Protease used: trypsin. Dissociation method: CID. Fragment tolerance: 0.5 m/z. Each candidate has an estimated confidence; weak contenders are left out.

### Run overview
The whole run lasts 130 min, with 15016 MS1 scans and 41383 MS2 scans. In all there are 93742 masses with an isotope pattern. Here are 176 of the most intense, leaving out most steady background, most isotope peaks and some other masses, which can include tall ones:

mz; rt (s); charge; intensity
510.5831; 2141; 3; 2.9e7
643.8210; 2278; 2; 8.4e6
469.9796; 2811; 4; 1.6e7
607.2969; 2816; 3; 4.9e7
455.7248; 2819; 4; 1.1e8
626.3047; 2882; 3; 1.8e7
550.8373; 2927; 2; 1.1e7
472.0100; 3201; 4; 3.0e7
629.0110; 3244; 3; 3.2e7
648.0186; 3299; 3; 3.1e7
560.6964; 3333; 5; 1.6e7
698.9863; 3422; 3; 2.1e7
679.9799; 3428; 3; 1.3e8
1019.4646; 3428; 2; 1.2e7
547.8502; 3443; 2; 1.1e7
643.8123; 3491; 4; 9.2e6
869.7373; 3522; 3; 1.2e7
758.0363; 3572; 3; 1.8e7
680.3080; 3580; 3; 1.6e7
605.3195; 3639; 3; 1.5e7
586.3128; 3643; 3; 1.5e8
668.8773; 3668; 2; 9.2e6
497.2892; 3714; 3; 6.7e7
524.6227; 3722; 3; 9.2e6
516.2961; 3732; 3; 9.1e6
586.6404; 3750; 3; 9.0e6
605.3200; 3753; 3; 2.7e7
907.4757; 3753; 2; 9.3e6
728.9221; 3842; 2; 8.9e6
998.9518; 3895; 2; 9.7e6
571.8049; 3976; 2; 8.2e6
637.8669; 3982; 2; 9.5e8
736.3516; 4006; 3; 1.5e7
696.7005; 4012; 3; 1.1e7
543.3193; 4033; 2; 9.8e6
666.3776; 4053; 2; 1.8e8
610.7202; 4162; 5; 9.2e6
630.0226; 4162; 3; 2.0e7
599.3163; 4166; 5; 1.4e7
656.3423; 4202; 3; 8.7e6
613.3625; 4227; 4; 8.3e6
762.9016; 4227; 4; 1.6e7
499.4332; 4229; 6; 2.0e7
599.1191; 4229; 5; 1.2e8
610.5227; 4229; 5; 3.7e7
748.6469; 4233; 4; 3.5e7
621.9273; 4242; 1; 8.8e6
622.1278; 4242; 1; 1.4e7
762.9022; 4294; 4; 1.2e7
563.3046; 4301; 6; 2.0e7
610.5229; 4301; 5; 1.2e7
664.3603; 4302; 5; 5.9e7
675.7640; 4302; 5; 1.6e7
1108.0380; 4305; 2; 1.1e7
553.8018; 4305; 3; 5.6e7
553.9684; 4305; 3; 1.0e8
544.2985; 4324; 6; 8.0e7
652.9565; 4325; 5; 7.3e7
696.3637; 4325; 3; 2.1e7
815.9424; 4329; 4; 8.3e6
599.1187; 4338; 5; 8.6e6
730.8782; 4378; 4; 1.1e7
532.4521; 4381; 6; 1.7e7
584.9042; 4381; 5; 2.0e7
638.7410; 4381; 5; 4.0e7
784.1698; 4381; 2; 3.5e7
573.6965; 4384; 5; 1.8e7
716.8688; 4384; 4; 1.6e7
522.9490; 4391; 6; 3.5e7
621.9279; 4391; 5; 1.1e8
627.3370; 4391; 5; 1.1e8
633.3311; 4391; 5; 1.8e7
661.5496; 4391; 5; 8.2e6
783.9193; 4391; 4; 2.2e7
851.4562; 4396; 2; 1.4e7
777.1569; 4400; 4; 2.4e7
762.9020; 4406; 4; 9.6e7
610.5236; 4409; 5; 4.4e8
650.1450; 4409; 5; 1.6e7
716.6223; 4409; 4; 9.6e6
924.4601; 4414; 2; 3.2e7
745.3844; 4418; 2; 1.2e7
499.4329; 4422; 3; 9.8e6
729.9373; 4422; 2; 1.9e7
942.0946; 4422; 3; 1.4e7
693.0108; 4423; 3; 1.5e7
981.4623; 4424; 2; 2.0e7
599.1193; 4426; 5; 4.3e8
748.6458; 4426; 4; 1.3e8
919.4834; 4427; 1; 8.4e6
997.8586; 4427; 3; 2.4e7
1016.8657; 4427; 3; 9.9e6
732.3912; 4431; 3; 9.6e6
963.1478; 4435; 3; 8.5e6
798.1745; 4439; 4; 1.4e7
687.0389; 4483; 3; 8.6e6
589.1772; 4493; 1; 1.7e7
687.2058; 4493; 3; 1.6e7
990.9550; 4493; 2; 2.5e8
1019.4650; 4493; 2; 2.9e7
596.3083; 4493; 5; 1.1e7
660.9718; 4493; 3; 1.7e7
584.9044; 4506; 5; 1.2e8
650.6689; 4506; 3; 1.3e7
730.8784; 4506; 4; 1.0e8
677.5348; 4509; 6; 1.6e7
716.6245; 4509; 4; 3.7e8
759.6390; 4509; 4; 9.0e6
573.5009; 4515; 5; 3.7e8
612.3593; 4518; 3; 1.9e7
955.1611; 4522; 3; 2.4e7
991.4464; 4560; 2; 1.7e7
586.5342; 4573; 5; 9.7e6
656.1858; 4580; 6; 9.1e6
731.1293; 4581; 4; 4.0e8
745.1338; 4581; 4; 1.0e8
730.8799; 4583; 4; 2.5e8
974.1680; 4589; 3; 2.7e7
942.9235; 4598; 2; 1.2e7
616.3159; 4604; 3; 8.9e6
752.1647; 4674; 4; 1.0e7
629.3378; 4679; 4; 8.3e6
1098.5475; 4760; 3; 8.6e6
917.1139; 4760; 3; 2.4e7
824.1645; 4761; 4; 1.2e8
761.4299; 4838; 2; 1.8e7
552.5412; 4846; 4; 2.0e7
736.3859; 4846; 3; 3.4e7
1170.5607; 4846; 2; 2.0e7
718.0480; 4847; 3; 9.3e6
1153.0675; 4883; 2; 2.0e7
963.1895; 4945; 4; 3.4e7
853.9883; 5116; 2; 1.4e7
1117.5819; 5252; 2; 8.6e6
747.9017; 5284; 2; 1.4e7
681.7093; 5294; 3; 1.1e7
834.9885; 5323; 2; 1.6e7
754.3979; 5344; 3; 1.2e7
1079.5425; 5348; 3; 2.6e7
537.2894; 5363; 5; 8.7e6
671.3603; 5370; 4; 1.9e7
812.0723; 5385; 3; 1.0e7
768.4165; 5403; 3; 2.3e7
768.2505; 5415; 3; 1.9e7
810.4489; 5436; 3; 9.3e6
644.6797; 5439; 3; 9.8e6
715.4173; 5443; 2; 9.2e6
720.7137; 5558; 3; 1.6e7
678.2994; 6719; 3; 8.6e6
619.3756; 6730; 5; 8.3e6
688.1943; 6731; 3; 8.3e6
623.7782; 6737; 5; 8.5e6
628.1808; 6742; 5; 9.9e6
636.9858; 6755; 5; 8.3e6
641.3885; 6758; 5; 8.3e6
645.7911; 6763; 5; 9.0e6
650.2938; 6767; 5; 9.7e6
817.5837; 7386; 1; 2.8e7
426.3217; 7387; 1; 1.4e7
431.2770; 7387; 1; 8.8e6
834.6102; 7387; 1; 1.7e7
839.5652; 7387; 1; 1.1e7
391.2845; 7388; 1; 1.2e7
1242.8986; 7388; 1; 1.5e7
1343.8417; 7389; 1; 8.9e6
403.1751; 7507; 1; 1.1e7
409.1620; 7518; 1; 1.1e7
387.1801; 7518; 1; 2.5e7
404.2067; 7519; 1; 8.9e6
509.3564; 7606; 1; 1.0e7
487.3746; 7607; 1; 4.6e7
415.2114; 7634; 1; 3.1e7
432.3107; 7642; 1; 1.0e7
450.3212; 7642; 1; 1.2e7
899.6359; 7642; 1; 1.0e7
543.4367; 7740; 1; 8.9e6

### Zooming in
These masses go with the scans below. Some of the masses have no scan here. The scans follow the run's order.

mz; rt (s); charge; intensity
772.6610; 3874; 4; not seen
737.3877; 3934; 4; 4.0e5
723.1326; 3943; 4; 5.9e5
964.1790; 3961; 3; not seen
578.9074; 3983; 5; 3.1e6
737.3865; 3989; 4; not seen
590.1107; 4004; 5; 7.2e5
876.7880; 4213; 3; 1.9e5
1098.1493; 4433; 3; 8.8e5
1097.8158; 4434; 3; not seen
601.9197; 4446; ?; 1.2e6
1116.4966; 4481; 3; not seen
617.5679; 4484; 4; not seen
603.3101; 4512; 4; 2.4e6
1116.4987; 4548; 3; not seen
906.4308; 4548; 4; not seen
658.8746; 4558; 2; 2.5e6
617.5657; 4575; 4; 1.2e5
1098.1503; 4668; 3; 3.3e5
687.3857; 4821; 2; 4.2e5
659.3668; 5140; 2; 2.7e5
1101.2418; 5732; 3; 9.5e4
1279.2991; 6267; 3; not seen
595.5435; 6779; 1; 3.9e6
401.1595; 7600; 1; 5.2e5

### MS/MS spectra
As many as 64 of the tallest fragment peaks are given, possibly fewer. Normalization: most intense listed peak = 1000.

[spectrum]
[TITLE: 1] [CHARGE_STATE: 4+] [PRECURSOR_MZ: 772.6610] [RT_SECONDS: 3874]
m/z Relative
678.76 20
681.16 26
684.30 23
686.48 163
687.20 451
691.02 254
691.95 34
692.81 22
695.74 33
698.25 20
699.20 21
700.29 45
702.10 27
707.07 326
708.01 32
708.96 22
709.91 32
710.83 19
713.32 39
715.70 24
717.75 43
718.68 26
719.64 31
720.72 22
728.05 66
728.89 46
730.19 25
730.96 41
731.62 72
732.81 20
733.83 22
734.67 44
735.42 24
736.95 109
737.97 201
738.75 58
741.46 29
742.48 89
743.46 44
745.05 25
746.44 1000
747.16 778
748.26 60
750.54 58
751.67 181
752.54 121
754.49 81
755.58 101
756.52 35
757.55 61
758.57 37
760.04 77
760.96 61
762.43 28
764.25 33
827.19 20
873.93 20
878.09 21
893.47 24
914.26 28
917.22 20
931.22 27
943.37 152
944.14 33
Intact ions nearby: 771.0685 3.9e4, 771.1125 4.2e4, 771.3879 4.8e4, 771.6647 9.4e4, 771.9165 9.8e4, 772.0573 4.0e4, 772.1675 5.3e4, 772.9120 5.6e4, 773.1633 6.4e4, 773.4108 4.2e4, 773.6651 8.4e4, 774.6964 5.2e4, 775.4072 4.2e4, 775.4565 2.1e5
Possible peptides: no reliable match

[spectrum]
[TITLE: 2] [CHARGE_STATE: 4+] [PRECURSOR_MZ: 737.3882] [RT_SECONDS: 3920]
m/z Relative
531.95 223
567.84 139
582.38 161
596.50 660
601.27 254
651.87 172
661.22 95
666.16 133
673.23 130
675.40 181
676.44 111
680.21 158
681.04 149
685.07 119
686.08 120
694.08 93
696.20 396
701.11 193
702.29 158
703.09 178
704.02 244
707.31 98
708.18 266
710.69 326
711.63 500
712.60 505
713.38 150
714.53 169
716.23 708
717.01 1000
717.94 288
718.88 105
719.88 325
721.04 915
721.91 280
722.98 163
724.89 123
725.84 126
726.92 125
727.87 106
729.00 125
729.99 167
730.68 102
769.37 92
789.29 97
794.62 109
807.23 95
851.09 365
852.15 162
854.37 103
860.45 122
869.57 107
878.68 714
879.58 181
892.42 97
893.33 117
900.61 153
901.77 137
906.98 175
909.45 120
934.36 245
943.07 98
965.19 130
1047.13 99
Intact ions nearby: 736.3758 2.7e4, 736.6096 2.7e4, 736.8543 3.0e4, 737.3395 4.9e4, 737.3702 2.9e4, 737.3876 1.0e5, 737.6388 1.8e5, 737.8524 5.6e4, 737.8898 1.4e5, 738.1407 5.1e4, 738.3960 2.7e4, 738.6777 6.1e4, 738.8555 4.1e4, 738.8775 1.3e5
Possible peptides:
1) (cam)-RLEGELVAHEPAVQNVLDTAESLRDK [tentative]
2) RLEGE(cam)LVAHEPAVQNVLDTAESLRDK [doubtful]
3) RLE(cam)GELVAHEPAVQNVLDTAESLRDK [doubtful]
4) RLEGELVAH(cam)EPAVQNVLDTAESLRDK [doubtful]
Fragment ions for the first candidate: 531.95: b9^2 | 596.50: b10^2 | 710.69: b19^3 | 721.04: b13-H2O^2 | 729.99: b13^2 | 794.62: y14^2 | 851.09: b15^2 | 854.37: b7 | 878.68: y16^2 | 900.61: b16^2 | 943.07: y17^2 | 1047.13: y19^2

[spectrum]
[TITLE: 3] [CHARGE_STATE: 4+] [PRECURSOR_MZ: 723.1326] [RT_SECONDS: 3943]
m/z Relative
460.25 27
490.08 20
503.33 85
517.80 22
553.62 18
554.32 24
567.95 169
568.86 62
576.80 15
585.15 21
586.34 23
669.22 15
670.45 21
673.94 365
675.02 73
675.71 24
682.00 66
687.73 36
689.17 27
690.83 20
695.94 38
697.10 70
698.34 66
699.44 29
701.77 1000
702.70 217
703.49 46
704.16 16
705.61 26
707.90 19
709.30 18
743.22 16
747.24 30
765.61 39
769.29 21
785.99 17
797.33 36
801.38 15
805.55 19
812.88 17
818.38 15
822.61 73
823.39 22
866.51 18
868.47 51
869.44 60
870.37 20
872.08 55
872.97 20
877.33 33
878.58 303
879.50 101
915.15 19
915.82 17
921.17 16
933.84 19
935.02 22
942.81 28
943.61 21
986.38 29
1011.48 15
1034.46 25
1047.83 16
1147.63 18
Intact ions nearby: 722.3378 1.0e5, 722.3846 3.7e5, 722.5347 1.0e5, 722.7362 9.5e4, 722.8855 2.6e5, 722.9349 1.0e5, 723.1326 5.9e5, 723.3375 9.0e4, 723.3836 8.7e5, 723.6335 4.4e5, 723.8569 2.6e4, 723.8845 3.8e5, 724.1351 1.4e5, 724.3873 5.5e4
Possible peptides:
1) RLEGELVAHEPAVQNVLDTAESLRDK [confident]
Fragment ions: 503.33: b9^2 | 567.95: b10^2 | 585.15: b5 | 701.77: b13^2 | 747.24: y6 | 797.33: b7 | 822.61: b15^2 | 868.47: b8 | 872.08: b16^2 | 878.58: y16^2 | 1034.46: y9

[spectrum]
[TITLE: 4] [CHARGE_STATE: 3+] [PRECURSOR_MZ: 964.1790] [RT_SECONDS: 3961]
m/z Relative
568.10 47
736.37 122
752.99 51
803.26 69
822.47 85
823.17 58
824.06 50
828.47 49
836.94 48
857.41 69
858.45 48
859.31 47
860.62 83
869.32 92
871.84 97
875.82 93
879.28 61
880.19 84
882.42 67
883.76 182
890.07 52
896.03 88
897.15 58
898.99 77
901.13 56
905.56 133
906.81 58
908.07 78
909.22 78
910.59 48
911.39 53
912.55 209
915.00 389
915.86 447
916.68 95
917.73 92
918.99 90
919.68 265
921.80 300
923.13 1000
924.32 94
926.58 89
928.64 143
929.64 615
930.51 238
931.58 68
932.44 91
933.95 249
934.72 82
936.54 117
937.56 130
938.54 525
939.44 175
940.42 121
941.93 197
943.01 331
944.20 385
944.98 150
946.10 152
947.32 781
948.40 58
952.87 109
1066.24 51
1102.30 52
Possible peptides:
1) RLEGELVAHEPAVQNVLDTAESLRDK isolated at M+1 [doubtful]
2) QNPDIPQLEPSDYLKKLASQGNPPLK [doubtful]
Fragment ions for the first candidate: 822.47: b15^2 | 871.84: b16^2 | 919.68: y8 or b17-H2O^2 | 928.64: b17^2 | 943.01: y17^2

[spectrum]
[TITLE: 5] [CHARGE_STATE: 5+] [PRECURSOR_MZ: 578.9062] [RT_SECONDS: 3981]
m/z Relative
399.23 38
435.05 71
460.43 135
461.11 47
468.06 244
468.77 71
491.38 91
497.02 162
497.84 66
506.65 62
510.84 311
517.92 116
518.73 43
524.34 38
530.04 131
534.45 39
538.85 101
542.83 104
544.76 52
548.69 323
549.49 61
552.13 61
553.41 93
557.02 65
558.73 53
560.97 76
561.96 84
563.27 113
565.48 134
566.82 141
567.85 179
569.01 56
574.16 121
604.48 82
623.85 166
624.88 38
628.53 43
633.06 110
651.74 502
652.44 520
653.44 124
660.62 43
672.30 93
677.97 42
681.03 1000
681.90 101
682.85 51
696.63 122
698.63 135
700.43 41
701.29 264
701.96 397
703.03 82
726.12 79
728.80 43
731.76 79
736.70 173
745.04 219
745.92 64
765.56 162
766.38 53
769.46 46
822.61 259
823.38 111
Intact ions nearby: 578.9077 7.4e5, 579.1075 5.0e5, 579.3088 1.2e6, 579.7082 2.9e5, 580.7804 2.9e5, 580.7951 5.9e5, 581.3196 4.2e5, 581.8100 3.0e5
Possible peptides:
1) RLEGELVAHEPAVQNVLDTAESLRDK isolated at M+1 [leaning]
Fragment ions: 460.43: y8^2 | 510.84: b14^3 | 517.92: y9^2 | 548.69: b15^3 | 567.85: b10^2 | 681.03: y12^2 | 701.29: b13^2 | 745.04: y13^2 | 765.56: b14^2 | 822.61: b15^2

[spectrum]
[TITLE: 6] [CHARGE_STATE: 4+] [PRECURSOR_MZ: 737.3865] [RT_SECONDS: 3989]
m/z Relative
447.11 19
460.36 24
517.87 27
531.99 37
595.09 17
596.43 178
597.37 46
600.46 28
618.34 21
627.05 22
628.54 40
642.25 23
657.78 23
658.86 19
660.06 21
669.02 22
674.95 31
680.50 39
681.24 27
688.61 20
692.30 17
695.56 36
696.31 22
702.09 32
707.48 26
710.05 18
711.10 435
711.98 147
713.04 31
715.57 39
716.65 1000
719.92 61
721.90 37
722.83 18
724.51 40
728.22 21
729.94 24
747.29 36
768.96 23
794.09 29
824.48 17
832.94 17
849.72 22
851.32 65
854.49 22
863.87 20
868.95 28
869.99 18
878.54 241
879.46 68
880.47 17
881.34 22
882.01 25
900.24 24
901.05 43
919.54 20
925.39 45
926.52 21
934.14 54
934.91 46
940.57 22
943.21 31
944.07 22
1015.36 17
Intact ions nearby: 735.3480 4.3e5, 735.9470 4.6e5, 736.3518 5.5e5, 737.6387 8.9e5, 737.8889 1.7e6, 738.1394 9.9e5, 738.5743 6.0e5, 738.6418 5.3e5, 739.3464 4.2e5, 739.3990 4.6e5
Against scan 3, the neutral mass is about 57.02 Da heavier. Recurring here: scan 3's y16^2. Shifted by that mass, divided by the ion's charge: that scan's b5 to 642.25, b7 to 854.49, b8 to 925.39, b10^2 to 596.43.
Possible peptides:
1) (cam)-RLEGELVAHEPAVQNVLDTAESLRDK [tentative]
2) RLE(cam)GELVAHEPAVQNVLDTAESLRDK [doubtful]
3) RLEGE(cam)LVAHEPAVQNVLDTAESLRDK [doubtful]
Fragment ions for the first candidate: 596.43: b10^2 | 618.34: y5 | 642.25: b5 | 854.49: b7 | 878.54: y16^2 | 925.39: b8 | 926.52: b8 13C

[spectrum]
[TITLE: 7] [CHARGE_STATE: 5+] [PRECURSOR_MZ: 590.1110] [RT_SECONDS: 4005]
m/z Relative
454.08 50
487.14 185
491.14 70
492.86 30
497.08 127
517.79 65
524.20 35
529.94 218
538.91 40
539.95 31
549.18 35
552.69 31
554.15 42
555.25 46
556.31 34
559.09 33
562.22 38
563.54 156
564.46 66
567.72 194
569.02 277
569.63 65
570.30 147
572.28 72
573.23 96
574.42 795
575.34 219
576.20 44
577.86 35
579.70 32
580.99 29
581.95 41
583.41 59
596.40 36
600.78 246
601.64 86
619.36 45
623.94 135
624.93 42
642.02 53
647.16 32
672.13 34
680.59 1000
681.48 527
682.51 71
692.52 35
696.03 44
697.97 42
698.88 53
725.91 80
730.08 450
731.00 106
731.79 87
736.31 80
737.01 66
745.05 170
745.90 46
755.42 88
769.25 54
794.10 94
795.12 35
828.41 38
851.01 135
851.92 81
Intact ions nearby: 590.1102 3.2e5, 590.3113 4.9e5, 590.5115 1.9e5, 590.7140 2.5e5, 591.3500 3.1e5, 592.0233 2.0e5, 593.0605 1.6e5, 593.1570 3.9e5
Possible peptides:
1) (cam)-RLEGELVAHEPAVQNVLDTAESLRDK [doubtful]
Fragment ions: 487.14: b13^3 | 497.08: y13^3 | 574.42: y10^2 | 623.94: y11^2 | 680.59: b12^2 | 730.08: b13^2 | 745.05: y13^2 | 755.42: b6 | 794.10: b14^2 | 851.01: b15^2

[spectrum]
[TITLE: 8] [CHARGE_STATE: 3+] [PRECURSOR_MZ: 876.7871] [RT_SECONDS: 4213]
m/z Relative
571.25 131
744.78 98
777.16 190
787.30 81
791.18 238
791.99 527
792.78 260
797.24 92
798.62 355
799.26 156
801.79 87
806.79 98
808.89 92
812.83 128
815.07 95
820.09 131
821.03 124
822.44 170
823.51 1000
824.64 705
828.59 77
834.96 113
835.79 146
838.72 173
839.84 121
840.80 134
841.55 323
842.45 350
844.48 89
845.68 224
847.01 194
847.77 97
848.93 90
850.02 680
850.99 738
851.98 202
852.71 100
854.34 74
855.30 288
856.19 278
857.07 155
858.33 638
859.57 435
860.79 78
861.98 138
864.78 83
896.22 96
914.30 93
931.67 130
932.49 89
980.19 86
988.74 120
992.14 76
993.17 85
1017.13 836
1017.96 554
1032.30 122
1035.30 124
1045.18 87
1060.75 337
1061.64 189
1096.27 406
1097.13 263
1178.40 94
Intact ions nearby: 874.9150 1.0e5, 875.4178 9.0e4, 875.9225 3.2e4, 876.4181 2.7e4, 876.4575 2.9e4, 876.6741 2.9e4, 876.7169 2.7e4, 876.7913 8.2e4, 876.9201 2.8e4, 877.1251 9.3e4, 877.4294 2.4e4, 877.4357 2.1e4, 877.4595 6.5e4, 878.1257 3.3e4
Possible peptides: none found

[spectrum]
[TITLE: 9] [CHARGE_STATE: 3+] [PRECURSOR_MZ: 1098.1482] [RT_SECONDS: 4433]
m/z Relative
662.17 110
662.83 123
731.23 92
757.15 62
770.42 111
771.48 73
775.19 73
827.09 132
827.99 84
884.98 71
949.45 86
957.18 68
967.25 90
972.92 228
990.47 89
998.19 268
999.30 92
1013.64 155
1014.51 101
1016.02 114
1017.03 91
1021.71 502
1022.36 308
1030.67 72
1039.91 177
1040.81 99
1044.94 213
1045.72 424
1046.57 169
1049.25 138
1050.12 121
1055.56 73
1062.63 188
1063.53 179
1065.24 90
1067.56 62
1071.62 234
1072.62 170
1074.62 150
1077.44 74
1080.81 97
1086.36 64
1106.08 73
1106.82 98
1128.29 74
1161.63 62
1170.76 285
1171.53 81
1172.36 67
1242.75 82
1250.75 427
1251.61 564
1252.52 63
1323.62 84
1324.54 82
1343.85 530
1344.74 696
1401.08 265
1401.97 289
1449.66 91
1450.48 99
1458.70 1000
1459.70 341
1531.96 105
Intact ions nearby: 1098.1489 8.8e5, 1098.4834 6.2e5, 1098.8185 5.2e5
Possible peptides:
1) ASAFN(deam)NWC(cam)ENAEEDLSEPVHC(cam)VSLNEIR isolated at M+1 [doubtful]
2) ASAFN(deam)N(deam)WC(cam)ENAEEDLSEPVHC(cam)VSLNEIR [doubtful]
3) ASAFN(deam)NWC(cam)EN(deam)AEEDLSEPVHC(cam)VSLNEIR [doubtful]
4) ASAFNNWC(cam)ENAEEDLSEPVHC(cam)VSLN(deam)EIR isolated at M+1 [doubtful]
Fragment ions for the first candidate: 731.23: y6 | 770.42: y13^2 | 827.09: y14^2 | 949.45: y16^2 | 990.47: y8 | 1013.64: y17^2 | 1021.71: y25^3 | 1049.25: y18^2 | 1106.08: y19^2 | 1161.63: y20-H2O^2 | 1170.76: y20^2 | 1250.75: y21^2 | 1323.62: y11 | 1343.85: y22^2 | 1401.08: y23^2 | 1531.96: y25^2

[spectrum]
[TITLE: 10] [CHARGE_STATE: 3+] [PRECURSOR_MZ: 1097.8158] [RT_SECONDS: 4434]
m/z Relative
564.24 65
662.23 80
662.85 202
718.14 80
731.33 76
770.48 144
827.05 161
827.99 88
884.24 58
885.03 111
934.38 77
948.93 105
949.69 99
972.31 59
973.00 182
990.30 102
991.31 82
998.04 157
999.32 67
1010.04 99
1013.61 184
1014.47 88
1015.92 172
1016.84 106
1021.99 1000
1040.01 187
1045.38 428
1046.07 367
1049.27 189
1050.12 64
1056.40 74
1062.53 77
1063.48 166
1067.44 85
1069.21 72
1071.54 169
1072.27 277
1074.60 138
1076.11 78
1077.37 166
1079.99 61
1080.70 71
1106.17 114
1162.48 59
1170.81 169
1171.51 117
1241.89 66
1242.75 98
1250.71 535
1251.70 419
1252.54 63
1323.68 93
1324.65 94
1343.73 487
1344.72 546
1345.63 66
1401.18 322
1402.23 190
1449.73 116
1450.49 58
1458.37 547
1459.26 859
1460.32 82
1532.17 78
Possible peptides:
1) ASAFNN(deam)WC(cam)ENAEEDLSEPVHC(cam)VSLNEIR [leaning]
2) ASAFNNWC(cam)EN(deam)AEEDLSEPVHC(cam)VSLNEIR [doubtful]
3) ASAFN(deam)NWC(cam)ENAEEDLSEPVHC(cam)VSLNEIR [doubtful]
Fragment ions for the first candidate: 564.24: y9^2 | 731.33: y6 | 770.48: y13^2 | 827.05: y14^2 | 948.93: y16^2 | 990.30: y8 | 991.31: y8 13C | 1013.61: y17^2 | 1045.38: y26^3 | 1049.27: y18^2 | 1063.48: b9-H2O | 1106.17: y19^2 | 1170.81: y20^2 | 1250.71: y21^2 | 1323.68: y11 | 1324.65: b23^2 | 1343.73: y22^2 | 1401.18: y23^2 | 1458.37: y24^2 | 1532.17: y25^2

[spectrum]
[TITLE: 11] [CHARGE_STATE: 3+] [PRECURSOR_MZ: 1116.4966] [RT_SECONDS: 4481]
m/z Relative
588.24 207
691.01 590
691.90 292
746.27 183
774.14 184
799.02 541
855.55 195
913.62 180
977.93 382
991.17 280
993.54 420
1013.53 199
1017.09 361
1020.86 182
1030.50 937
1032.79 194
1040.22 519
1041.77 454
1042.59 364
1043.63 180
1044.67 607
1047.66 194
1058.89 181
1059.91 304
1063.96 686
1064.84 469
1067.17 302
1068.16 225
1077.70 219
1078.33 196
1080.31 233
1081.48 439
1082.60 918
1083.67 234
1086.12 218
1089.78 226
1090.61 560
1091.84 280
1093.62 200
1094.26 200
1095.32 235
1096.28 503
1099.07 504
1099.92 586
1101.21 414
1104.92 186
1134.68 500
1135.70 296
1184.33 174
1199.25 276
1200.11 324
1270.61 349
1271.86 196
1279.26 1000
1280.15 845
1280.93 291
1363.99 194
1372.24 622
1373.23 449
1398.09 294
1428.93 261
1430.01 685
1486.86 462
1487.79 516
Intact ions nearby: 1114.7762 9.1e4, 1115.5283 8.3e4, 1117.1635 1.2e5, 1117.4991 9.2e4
Possible peptides:
1) ASAFNNWC(cam)ENAEEDLSEPVHC(cam)VSLNE(cam)IR [tentative]
2) ASAFNNWC(cam)ENAEEDLSEPVH(cam)C(cam)VSLNEIR [doubtful]
Fragment ions for the first candidate: 588.24: y4 | 691.01: y11^2 | 855.55: y14^2 | 977.93: y16^2 | 991.17: y24^3 | 1040.22: y25^3 | 1047.66: y8 | 1063.96: y26^3 | 1077.70: y18^2 | 1080.31: b9 | 1082.60: b19^2 | 1134.68: y19^2 | 1199.25: y20^2 | 1279.26: y21^2 | 1372.24: y22^2

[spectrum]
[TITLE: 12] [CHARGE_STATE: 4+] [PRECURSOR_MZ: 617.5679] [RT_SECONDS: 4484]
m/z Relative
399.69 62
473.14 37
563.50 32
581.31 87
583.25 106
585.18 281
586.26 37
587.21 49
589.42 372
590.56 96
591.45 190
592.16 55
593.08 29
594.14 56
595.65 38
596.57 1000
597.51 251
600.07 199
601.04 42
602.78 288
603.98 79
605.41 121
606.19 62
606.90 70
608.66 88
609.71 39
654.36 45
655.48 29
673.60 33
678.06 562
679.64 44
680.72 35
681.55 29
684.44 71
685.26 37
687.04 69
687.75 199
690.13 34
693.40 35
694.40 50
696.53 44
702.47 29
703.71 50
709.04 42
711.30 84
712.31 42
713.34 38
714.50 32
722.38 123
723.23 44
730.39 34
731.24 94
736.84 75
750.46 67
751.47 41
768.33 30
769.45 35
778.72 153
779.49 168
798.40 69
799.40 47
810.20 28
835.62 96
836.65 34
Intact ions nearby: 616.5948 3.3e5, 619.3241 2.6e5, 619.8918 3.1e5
Possible peptides: not identified

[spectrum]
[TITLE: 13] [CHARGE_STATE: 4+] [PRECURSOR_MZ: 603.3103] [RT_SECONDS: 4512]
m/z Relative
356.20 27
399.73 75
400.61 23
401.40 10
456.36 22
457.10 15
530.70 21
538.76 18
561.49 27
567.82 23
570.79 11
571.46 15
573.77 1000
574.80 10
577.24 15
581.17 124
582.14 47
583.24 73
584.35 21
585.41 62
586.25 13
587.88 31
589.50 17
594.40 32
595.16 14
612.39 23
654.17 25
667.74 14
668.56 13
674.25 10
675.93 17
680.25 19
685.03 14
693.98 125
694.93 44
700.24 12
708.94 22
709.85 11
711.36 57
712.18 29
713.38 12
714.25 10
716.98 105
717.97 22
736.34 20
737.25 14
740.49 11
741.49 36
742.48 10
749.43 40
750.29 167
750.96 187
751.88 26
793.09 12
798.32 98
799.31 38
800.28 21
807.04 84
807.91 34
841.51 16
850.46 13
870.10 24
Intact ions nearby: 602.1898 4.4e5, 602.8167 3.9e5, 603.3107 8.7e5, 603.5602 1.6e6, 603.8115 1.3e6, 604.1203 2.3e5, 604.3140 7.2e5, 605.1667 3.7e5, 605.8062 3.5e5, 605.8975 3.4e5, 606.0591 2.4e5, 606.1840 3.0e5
Possible peptides:
1) EERTFHIFYYLLSGAGEHLK [confident]
Fragment ions: 583.24: y5 | 584.35: y5 13C | 594.40: y11^2 | 654.17: y6 | 693.98: b10^2 | 711.36: y7 | 712.18: y7 13C | 750.29: b11^2 | 798.32: y8 | 799.31: y8 13C | 807.04: b12^2

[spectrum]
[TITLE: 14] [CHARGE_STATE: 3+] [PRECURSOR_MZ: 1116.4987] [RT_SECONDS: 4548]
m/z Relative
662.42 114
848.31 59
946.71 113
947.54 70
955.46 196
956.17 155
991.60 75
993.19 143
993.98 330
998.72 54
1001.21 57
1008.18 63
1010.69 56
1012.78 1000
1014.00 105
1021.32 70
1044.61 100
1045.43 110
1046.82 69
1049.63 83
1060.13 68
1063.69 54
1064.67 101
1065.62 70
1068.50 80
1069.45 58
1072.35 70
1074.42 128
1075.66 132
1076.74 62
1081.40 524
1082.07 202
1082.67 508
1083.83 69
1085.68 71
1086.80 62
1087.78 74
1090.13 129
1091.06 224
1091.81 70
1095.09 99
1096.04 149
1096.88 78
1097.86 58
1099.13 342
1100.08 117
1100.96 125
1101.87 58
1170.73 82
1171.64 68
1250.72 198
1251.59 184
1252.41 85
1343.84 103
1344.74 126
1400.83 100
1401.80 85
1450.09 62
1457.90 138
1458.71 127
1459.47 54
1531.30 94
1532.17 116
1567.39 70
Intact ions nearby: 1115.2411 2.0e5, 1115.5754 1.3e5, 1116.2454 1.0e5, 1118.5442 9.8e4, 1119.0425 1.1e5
Possible peptides:
1) (cam)-ASAFNNWC(cam)ENAEEDLSEPVHC(cam)VSLNEIR [doubtful]
Fragment ions: 662.42: b6 or y11^2 | 1012.78: b17^2 | 1021.32: y25^3 | 1170.73: y20^2 or b20-H2O^2 | 1250.72: y21^2 or b21-H2O^2 | 1343.84: y22^2 or b23-H2O^2 | 1400.83: y23^2 | 1457.90: y24^2 | 1531.30: y25^2

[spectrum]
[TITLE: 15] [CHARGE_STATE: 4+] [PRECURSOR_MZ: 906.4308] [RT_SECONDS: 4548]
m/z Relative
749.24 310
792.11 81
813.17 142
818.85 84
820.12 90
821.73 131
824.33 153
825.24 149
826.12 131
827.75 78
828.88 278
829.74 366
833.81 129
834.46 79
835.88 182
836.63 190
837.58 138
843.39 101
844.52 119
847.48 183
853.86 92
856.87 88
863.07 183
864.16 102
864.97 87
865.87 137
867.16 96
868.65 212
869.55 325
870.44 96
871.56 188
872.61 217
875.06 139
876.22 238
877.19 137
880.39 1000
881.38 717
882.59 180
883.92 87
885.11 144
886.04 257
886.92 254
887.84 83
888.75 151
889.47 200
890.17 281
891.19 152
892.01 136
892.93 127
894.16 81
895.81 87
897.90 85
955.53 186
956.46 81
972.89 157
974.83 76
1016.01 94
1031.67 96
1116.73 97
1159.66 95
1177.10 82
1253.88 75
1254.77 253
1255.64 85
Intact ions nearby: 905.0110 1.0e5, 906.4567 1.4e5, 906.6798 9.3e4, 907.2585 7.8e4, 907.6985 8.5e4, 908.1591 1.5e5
Possible peptides: no reliable match

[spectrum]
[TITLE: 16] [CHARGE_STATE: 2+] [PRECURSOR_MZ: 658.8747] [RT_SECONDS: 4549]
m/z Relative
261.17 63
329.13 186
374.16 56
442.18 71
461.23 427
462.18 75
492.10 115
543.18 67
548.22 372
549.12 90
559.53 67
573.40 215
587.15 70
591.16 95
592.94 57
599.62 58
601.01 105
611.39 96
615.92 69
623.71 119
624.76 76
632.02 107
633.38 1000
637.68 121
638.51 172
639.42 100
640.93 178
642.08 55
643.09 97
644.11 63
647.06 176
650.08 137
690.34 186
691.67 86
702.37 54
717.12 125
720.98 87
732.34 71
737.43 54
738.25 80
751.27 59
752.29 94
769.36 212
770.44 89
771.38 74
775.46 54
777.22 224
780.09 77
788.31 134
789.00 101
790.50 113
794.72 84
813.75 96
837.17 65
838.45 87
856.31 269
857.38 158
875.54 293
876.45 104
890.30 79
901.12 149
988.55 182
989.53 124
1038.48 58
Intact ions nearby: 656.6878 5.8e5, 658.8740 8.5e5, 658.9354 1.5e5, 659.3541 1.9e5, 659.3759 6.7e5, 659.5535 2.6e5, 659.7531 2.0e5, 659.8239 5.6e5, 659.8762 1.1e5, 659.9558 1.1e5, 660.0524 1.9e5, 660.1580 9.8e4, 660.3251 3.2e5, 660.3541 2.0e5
Possible peptides:
1) NDVLTLLSSINK [confident]
Fragment ions: 261.17: y2 | 329.13: b3 | 374.16: y3 | 442.18: b4 | 461.23: y4 | 462.18: y4 13C | 543.18: b5 | 548.22: y5 | 549.12: y5 13C | 650.08: p-H2O^2 | 752.29: b7-NH3 | 769.36: b7 | 770.44: b7 13C | 838.45: b8-H2O | 856.31: b8 | 857.38: b8 13C | 875.54: y8 | 876.45: y8 13C | 988.55: y9 | 989.53: y9 13C | 1038.48: b10-H2O

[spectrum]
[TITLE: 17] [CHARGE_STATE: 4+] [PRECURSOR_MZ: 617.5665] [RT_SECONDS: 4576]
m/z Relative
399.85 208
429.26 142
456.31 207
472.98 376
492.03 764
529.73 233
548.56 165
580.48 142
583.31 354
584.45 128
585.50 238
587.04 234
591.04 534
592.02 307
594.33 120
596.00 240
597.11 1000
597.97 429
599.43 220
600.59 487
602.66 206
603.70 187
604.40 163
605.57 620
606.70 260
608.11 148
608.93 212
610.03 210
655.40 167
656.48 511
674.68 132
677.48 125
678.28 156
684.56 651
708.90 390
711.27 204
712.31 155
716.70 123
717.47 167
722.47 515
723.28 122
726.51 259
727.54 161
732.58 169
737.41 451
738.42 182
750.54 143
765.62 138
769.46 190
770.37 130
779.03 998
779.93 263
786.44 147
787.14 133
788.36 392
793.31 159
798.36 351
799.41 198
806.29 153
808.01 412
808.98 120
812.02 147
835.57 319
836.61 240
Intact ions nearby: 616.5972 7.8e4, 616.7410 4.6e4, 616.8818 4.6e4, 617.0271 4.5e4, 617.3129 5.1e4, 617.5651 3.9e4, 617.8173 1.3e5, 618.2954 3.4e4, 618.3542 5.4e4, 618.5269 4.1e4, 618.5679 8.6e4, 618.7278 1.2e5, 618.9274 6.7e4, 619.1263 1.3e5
Possible peptides:
1) EERTFH(cam)IFYYLLSGAGEHLK [tentative]
2) (cam)-EERTFHIFYYLLSGAGEHLK [doubtful]
3) EE(cam)RTFHIFYYLLSGAGEHLK [doubtful]
4) E(cam)ERTFHIFYYLLSGAGEHLK [doubtful]
Fragment ions for the first candidate: 583.31: y5 | 584.45: y5 13C | 594.33: y11^2 | 605.57: b14^3 | 711.27: y7 | 722.47: b10^2 | 779.03: b11^2 | 798.36: y8 | 799.41: y8 13C | 835.57: b12^2

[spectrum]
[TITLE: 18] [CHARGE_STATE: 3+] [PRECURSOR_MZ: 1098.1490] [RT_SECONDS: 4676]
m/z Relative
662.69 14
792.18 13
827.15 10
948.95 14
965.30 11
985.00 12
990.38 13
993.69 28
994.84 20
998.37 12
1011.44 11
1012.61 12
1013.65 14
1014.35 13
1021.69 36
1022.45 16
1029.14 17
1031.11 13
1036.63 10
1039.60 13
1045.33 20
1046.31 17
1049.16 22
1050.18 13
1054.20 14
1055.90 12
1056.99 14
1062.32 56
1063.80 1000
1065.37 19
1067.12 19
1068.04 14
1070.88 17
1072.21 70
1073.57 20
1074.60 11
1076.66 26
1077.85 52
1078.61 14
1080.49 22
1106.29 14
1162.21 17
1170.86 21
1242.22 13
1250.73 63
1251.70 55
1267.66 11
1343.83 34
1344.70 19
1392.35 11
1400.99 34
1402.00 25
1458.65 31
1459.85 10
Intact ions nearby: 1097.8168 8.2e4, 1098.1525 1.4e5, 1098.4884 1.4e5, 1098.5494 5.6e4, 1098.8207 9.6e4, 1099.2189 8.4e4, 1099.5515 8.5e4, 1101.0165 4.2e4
Possible peptides:
1) ASAFNNWC(cam)EN(deam)AEEDLSEPVHC(cam)VSLNEIR isolated at M+1 [tentative]
2) ASAFN(deam)NWC(cam)ENAEEDLSEPVHC(cam)VSLNEIR isolated at M+1 [doubtful]
3) ASAFN(deam)NWC(cam)EN(deam)AEEDLSEPVHC(cam)VSLNEIR [doubtful]
Fragment ions for the first candidate: 1021.69: y25^3 | 1045.33: y26^3 | 1049.16: y18^2 | 1062.32: b9-H2O | 1080.49: b9 | 1400.99: y23^2

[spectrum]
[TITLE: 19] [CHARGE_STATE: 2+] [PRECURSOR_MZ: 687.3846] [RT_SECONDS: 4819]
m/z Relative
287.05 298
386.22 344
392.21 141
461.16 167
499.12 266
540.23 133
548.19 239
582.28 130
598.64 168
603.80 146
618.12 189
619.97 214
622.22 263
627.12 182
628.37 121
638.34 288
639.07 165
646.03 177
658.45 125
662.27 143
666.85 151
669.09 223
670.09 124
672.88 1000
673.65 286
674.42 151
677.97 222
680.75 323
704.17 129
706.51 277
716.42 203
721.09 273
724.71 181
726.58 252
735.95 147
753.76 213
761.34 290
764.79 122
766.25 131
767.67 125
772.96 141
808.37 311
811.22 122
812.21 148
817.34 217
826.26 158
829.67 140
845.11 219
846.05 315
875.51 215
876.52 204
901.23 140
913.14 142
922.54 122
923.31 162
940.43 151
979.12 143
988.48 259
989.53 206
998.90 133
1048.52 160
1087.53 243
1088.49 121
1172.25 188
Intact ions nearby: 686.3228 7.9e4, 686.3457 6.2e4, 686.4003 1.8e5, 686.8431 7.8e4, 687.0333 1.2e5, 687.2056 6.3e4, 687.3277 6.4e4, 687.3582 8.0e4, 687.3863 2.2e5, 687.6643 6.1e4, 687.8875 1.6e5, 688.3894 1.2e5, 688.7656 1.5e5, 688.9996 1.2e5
Possible peptides:
1) (cam)-NDVLTLLSSINK [doubtful]
Fragment ions: 287.05: b2 | 386.22: b3 | 461.16: y4 | 499.12: b4 | 548.19: y5 | 582.28: b5-H2O | 808.37: b7-H2O | 875.51: y8 | 988.48: y9 | 989.53: y9 13C | 1087.53: y10 | 1088.49: y10 13C

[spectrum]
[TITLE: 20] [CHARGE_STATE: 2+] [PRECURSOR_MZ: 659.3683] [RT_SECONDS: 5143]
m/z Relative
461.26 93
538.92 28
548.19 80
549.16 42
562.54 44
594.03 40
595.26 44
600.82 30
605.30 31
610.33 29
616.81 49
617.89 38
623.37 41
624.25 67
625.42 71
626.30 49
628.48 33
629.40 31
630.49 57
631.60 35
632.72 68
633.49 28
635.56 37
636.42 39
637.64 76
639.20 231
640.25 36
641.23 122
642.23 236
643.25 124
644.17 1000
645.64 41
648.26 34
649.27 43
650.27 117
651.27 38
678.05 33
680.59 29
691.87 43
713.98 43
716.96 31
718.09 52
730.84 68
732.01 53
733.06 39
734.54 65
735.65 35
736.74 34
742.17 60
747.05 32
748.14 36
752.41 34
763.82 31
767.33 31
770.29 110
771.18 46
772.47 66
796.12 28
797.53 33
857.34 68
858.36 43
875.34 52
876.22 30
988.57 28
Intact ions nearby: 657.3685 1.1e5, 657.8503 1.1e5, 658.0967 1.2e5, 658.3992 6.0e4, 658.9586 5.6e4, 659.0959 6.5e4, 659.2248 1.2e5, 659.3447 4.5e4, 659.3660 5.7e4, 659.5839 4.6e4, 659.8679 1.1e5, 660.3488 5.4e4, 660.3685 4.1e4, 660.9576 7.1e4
Possible peptides: unassigned

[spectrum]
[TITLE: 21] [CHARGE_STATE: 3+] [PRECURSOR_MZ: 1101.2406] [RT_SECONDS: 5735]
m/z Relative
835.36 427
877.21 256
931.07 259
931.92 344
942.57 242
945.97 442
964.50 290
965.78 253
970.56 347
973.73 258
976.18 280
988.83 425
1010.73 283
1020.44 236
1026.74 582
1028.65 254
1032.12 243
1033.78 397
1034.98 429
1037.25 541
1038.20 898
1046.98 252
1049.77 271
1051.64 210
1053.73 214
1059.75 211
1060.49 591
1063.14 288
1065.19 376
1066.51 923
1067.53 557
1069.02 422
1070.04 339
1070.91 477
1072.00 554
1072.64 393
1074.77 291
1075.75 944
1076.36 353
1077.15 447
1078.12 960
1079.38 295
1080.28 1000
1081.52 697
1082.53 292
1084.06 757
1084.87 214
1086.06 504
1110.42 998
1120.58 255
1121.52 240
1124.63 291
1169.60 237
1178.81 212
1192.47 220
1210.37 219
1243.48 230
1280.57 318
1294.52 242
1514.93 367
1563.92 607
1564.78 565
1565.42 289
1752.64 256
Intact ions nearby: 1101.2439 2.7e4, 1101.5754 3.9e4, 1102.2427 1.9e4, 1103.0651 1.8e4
Possible peptides:
1) LINNAITALLSQEGDVVASNAELESQFQAVR isolated at M+1 [doubtful]
2) LINNAITALLSQ(deam)EGDVVASNAELESQFQAVR [doubtful]
3) LINN(deam)AITALLSQEGDVVASNAELESQFQAVR [doubtful]
4) LIN(deam)NAITALLSQEGDVVASNAELESQFQAVR [doubtful]
Fragment ions for the first candidate: 835.36: y7 | 931.92: y17^2 | 1037.25: b10 | 1077.15: y9 | 1563.92: b30^2

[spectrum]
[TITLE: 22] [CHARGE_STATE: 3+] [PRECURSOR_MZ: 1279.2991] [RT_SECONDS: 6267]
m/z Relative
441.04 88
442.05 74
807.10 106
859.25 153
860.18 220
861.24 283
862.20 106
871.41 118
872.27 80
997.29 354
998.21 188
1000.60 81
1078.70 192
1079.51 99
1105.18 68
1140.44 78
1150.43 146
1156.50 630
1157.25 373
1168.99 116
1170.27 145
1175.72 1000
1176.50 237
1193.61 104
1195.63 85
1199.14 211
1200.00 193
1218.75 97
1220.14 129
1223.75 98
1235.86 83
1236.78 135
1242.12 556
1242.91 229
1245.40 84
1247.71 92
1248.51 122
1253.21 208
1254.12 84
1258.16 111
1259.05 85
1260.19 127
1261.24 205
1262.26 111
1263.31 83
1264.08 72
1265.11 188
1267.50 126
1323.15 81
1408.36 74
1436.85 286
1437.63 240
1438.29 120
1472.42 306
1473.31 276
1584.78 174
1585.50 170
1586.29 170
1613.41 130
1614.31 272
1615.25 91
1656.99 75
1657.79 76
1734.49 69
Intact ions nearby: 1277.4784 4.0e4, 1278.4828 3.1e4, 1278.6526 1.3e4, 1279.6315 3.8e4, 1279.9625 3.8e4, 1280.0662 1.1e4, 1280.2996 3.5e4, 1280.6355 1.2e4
Possible peptides:
1) (ac)-AGAAGPGSGPGAAGGDGDDSLYPIAVLIDELRNEDVQLR [fairly confident]
Fragment ions: 807.10: y13^2 | 997.29: y17^2 | 1078.70: y18^2 or b15 | 1105.18: y32^3 | 1156.50: y34^3 | 1168.99: b27^2 | 1175.72: y35^3 | 1193.61: b16 | 1199.14: y36^3 | 1408.36: y25^2 | 1436.85: y26^2 | 1472.42: y27^2 | 1584.78: y30^2 | 1613.41: y31^2 | 1656.99: y32^2

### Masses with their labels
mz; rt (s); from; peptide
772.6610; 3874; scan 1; no label
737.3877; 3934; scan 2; (cam)-RLEGELVAHEPAVQNVLDTAESLRDK (only a guess)
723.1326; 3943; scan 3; RLEGELVAHEPAVQNVLDTAESLRDK
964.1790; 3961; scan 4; RLEGELVAHEPAVQNVLDTAESLRDK isolated at M+1 (only a guess)
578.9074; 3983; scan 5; RLEGELVAHEPAVQNVLDTAESLRDK isolated at M+1 (uncertain)
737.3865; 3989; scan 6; (cam)-RLEGELVAHEPAVQNVLDTAESLRDK (uncertain)
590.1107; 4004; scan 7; (cam)-RLEGELVAHEPAVQNVLDTAESLRDK (only a guess)
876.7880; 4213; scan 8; no label
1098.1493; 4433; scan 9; ASAFN(deam)NWC(cam)ENAEEDLSEPVHC(cam)VSLNEIR isolated at M+1 (only a guess)
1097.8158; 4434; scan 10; ASAFNN(deam)WC(cam)ENAEEDLSEPVHC(cam)VSLNEIR (site uncertain)
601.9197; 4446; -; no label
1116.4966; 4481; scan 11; ASAFNNWC(cam)ENAEEDLSEPVHC(cam)VSLNE(cam)IR (uncertain)
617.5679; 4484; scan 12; no label
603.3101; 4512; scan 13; EERTFHIFYYLLSGAGEHLK
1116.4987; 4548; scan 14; (cam)-ASAFNNWC(cam)ENAEEDLSEPVHC(cam)VSLNEIR (only a guess)
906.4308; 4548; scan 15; no label
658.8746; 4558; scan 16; NDVLTLLSSINK
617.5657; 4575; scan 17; EERTFH(cam)IFYYLLSGAGEHLK (only a guess)
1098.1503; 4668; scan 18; ASAFNNWC(cam)EN(deam)AEEDLSEPVHC(cam)VSLNEIR isolated at M+1 (uncertain)
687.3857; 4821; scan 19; (cam)-NDVLTLLSSINK (only a guess)
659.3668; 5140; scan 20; no label
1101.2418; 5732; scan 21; LINNAITALLSQEGDVVASNAELESQFQAVR isolated at M+1 (only a guess)
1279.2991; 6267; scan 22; (ac)-AGAAGPGSGPGAAGGDGDDSLYPIAVLIDELRNEDVQLR
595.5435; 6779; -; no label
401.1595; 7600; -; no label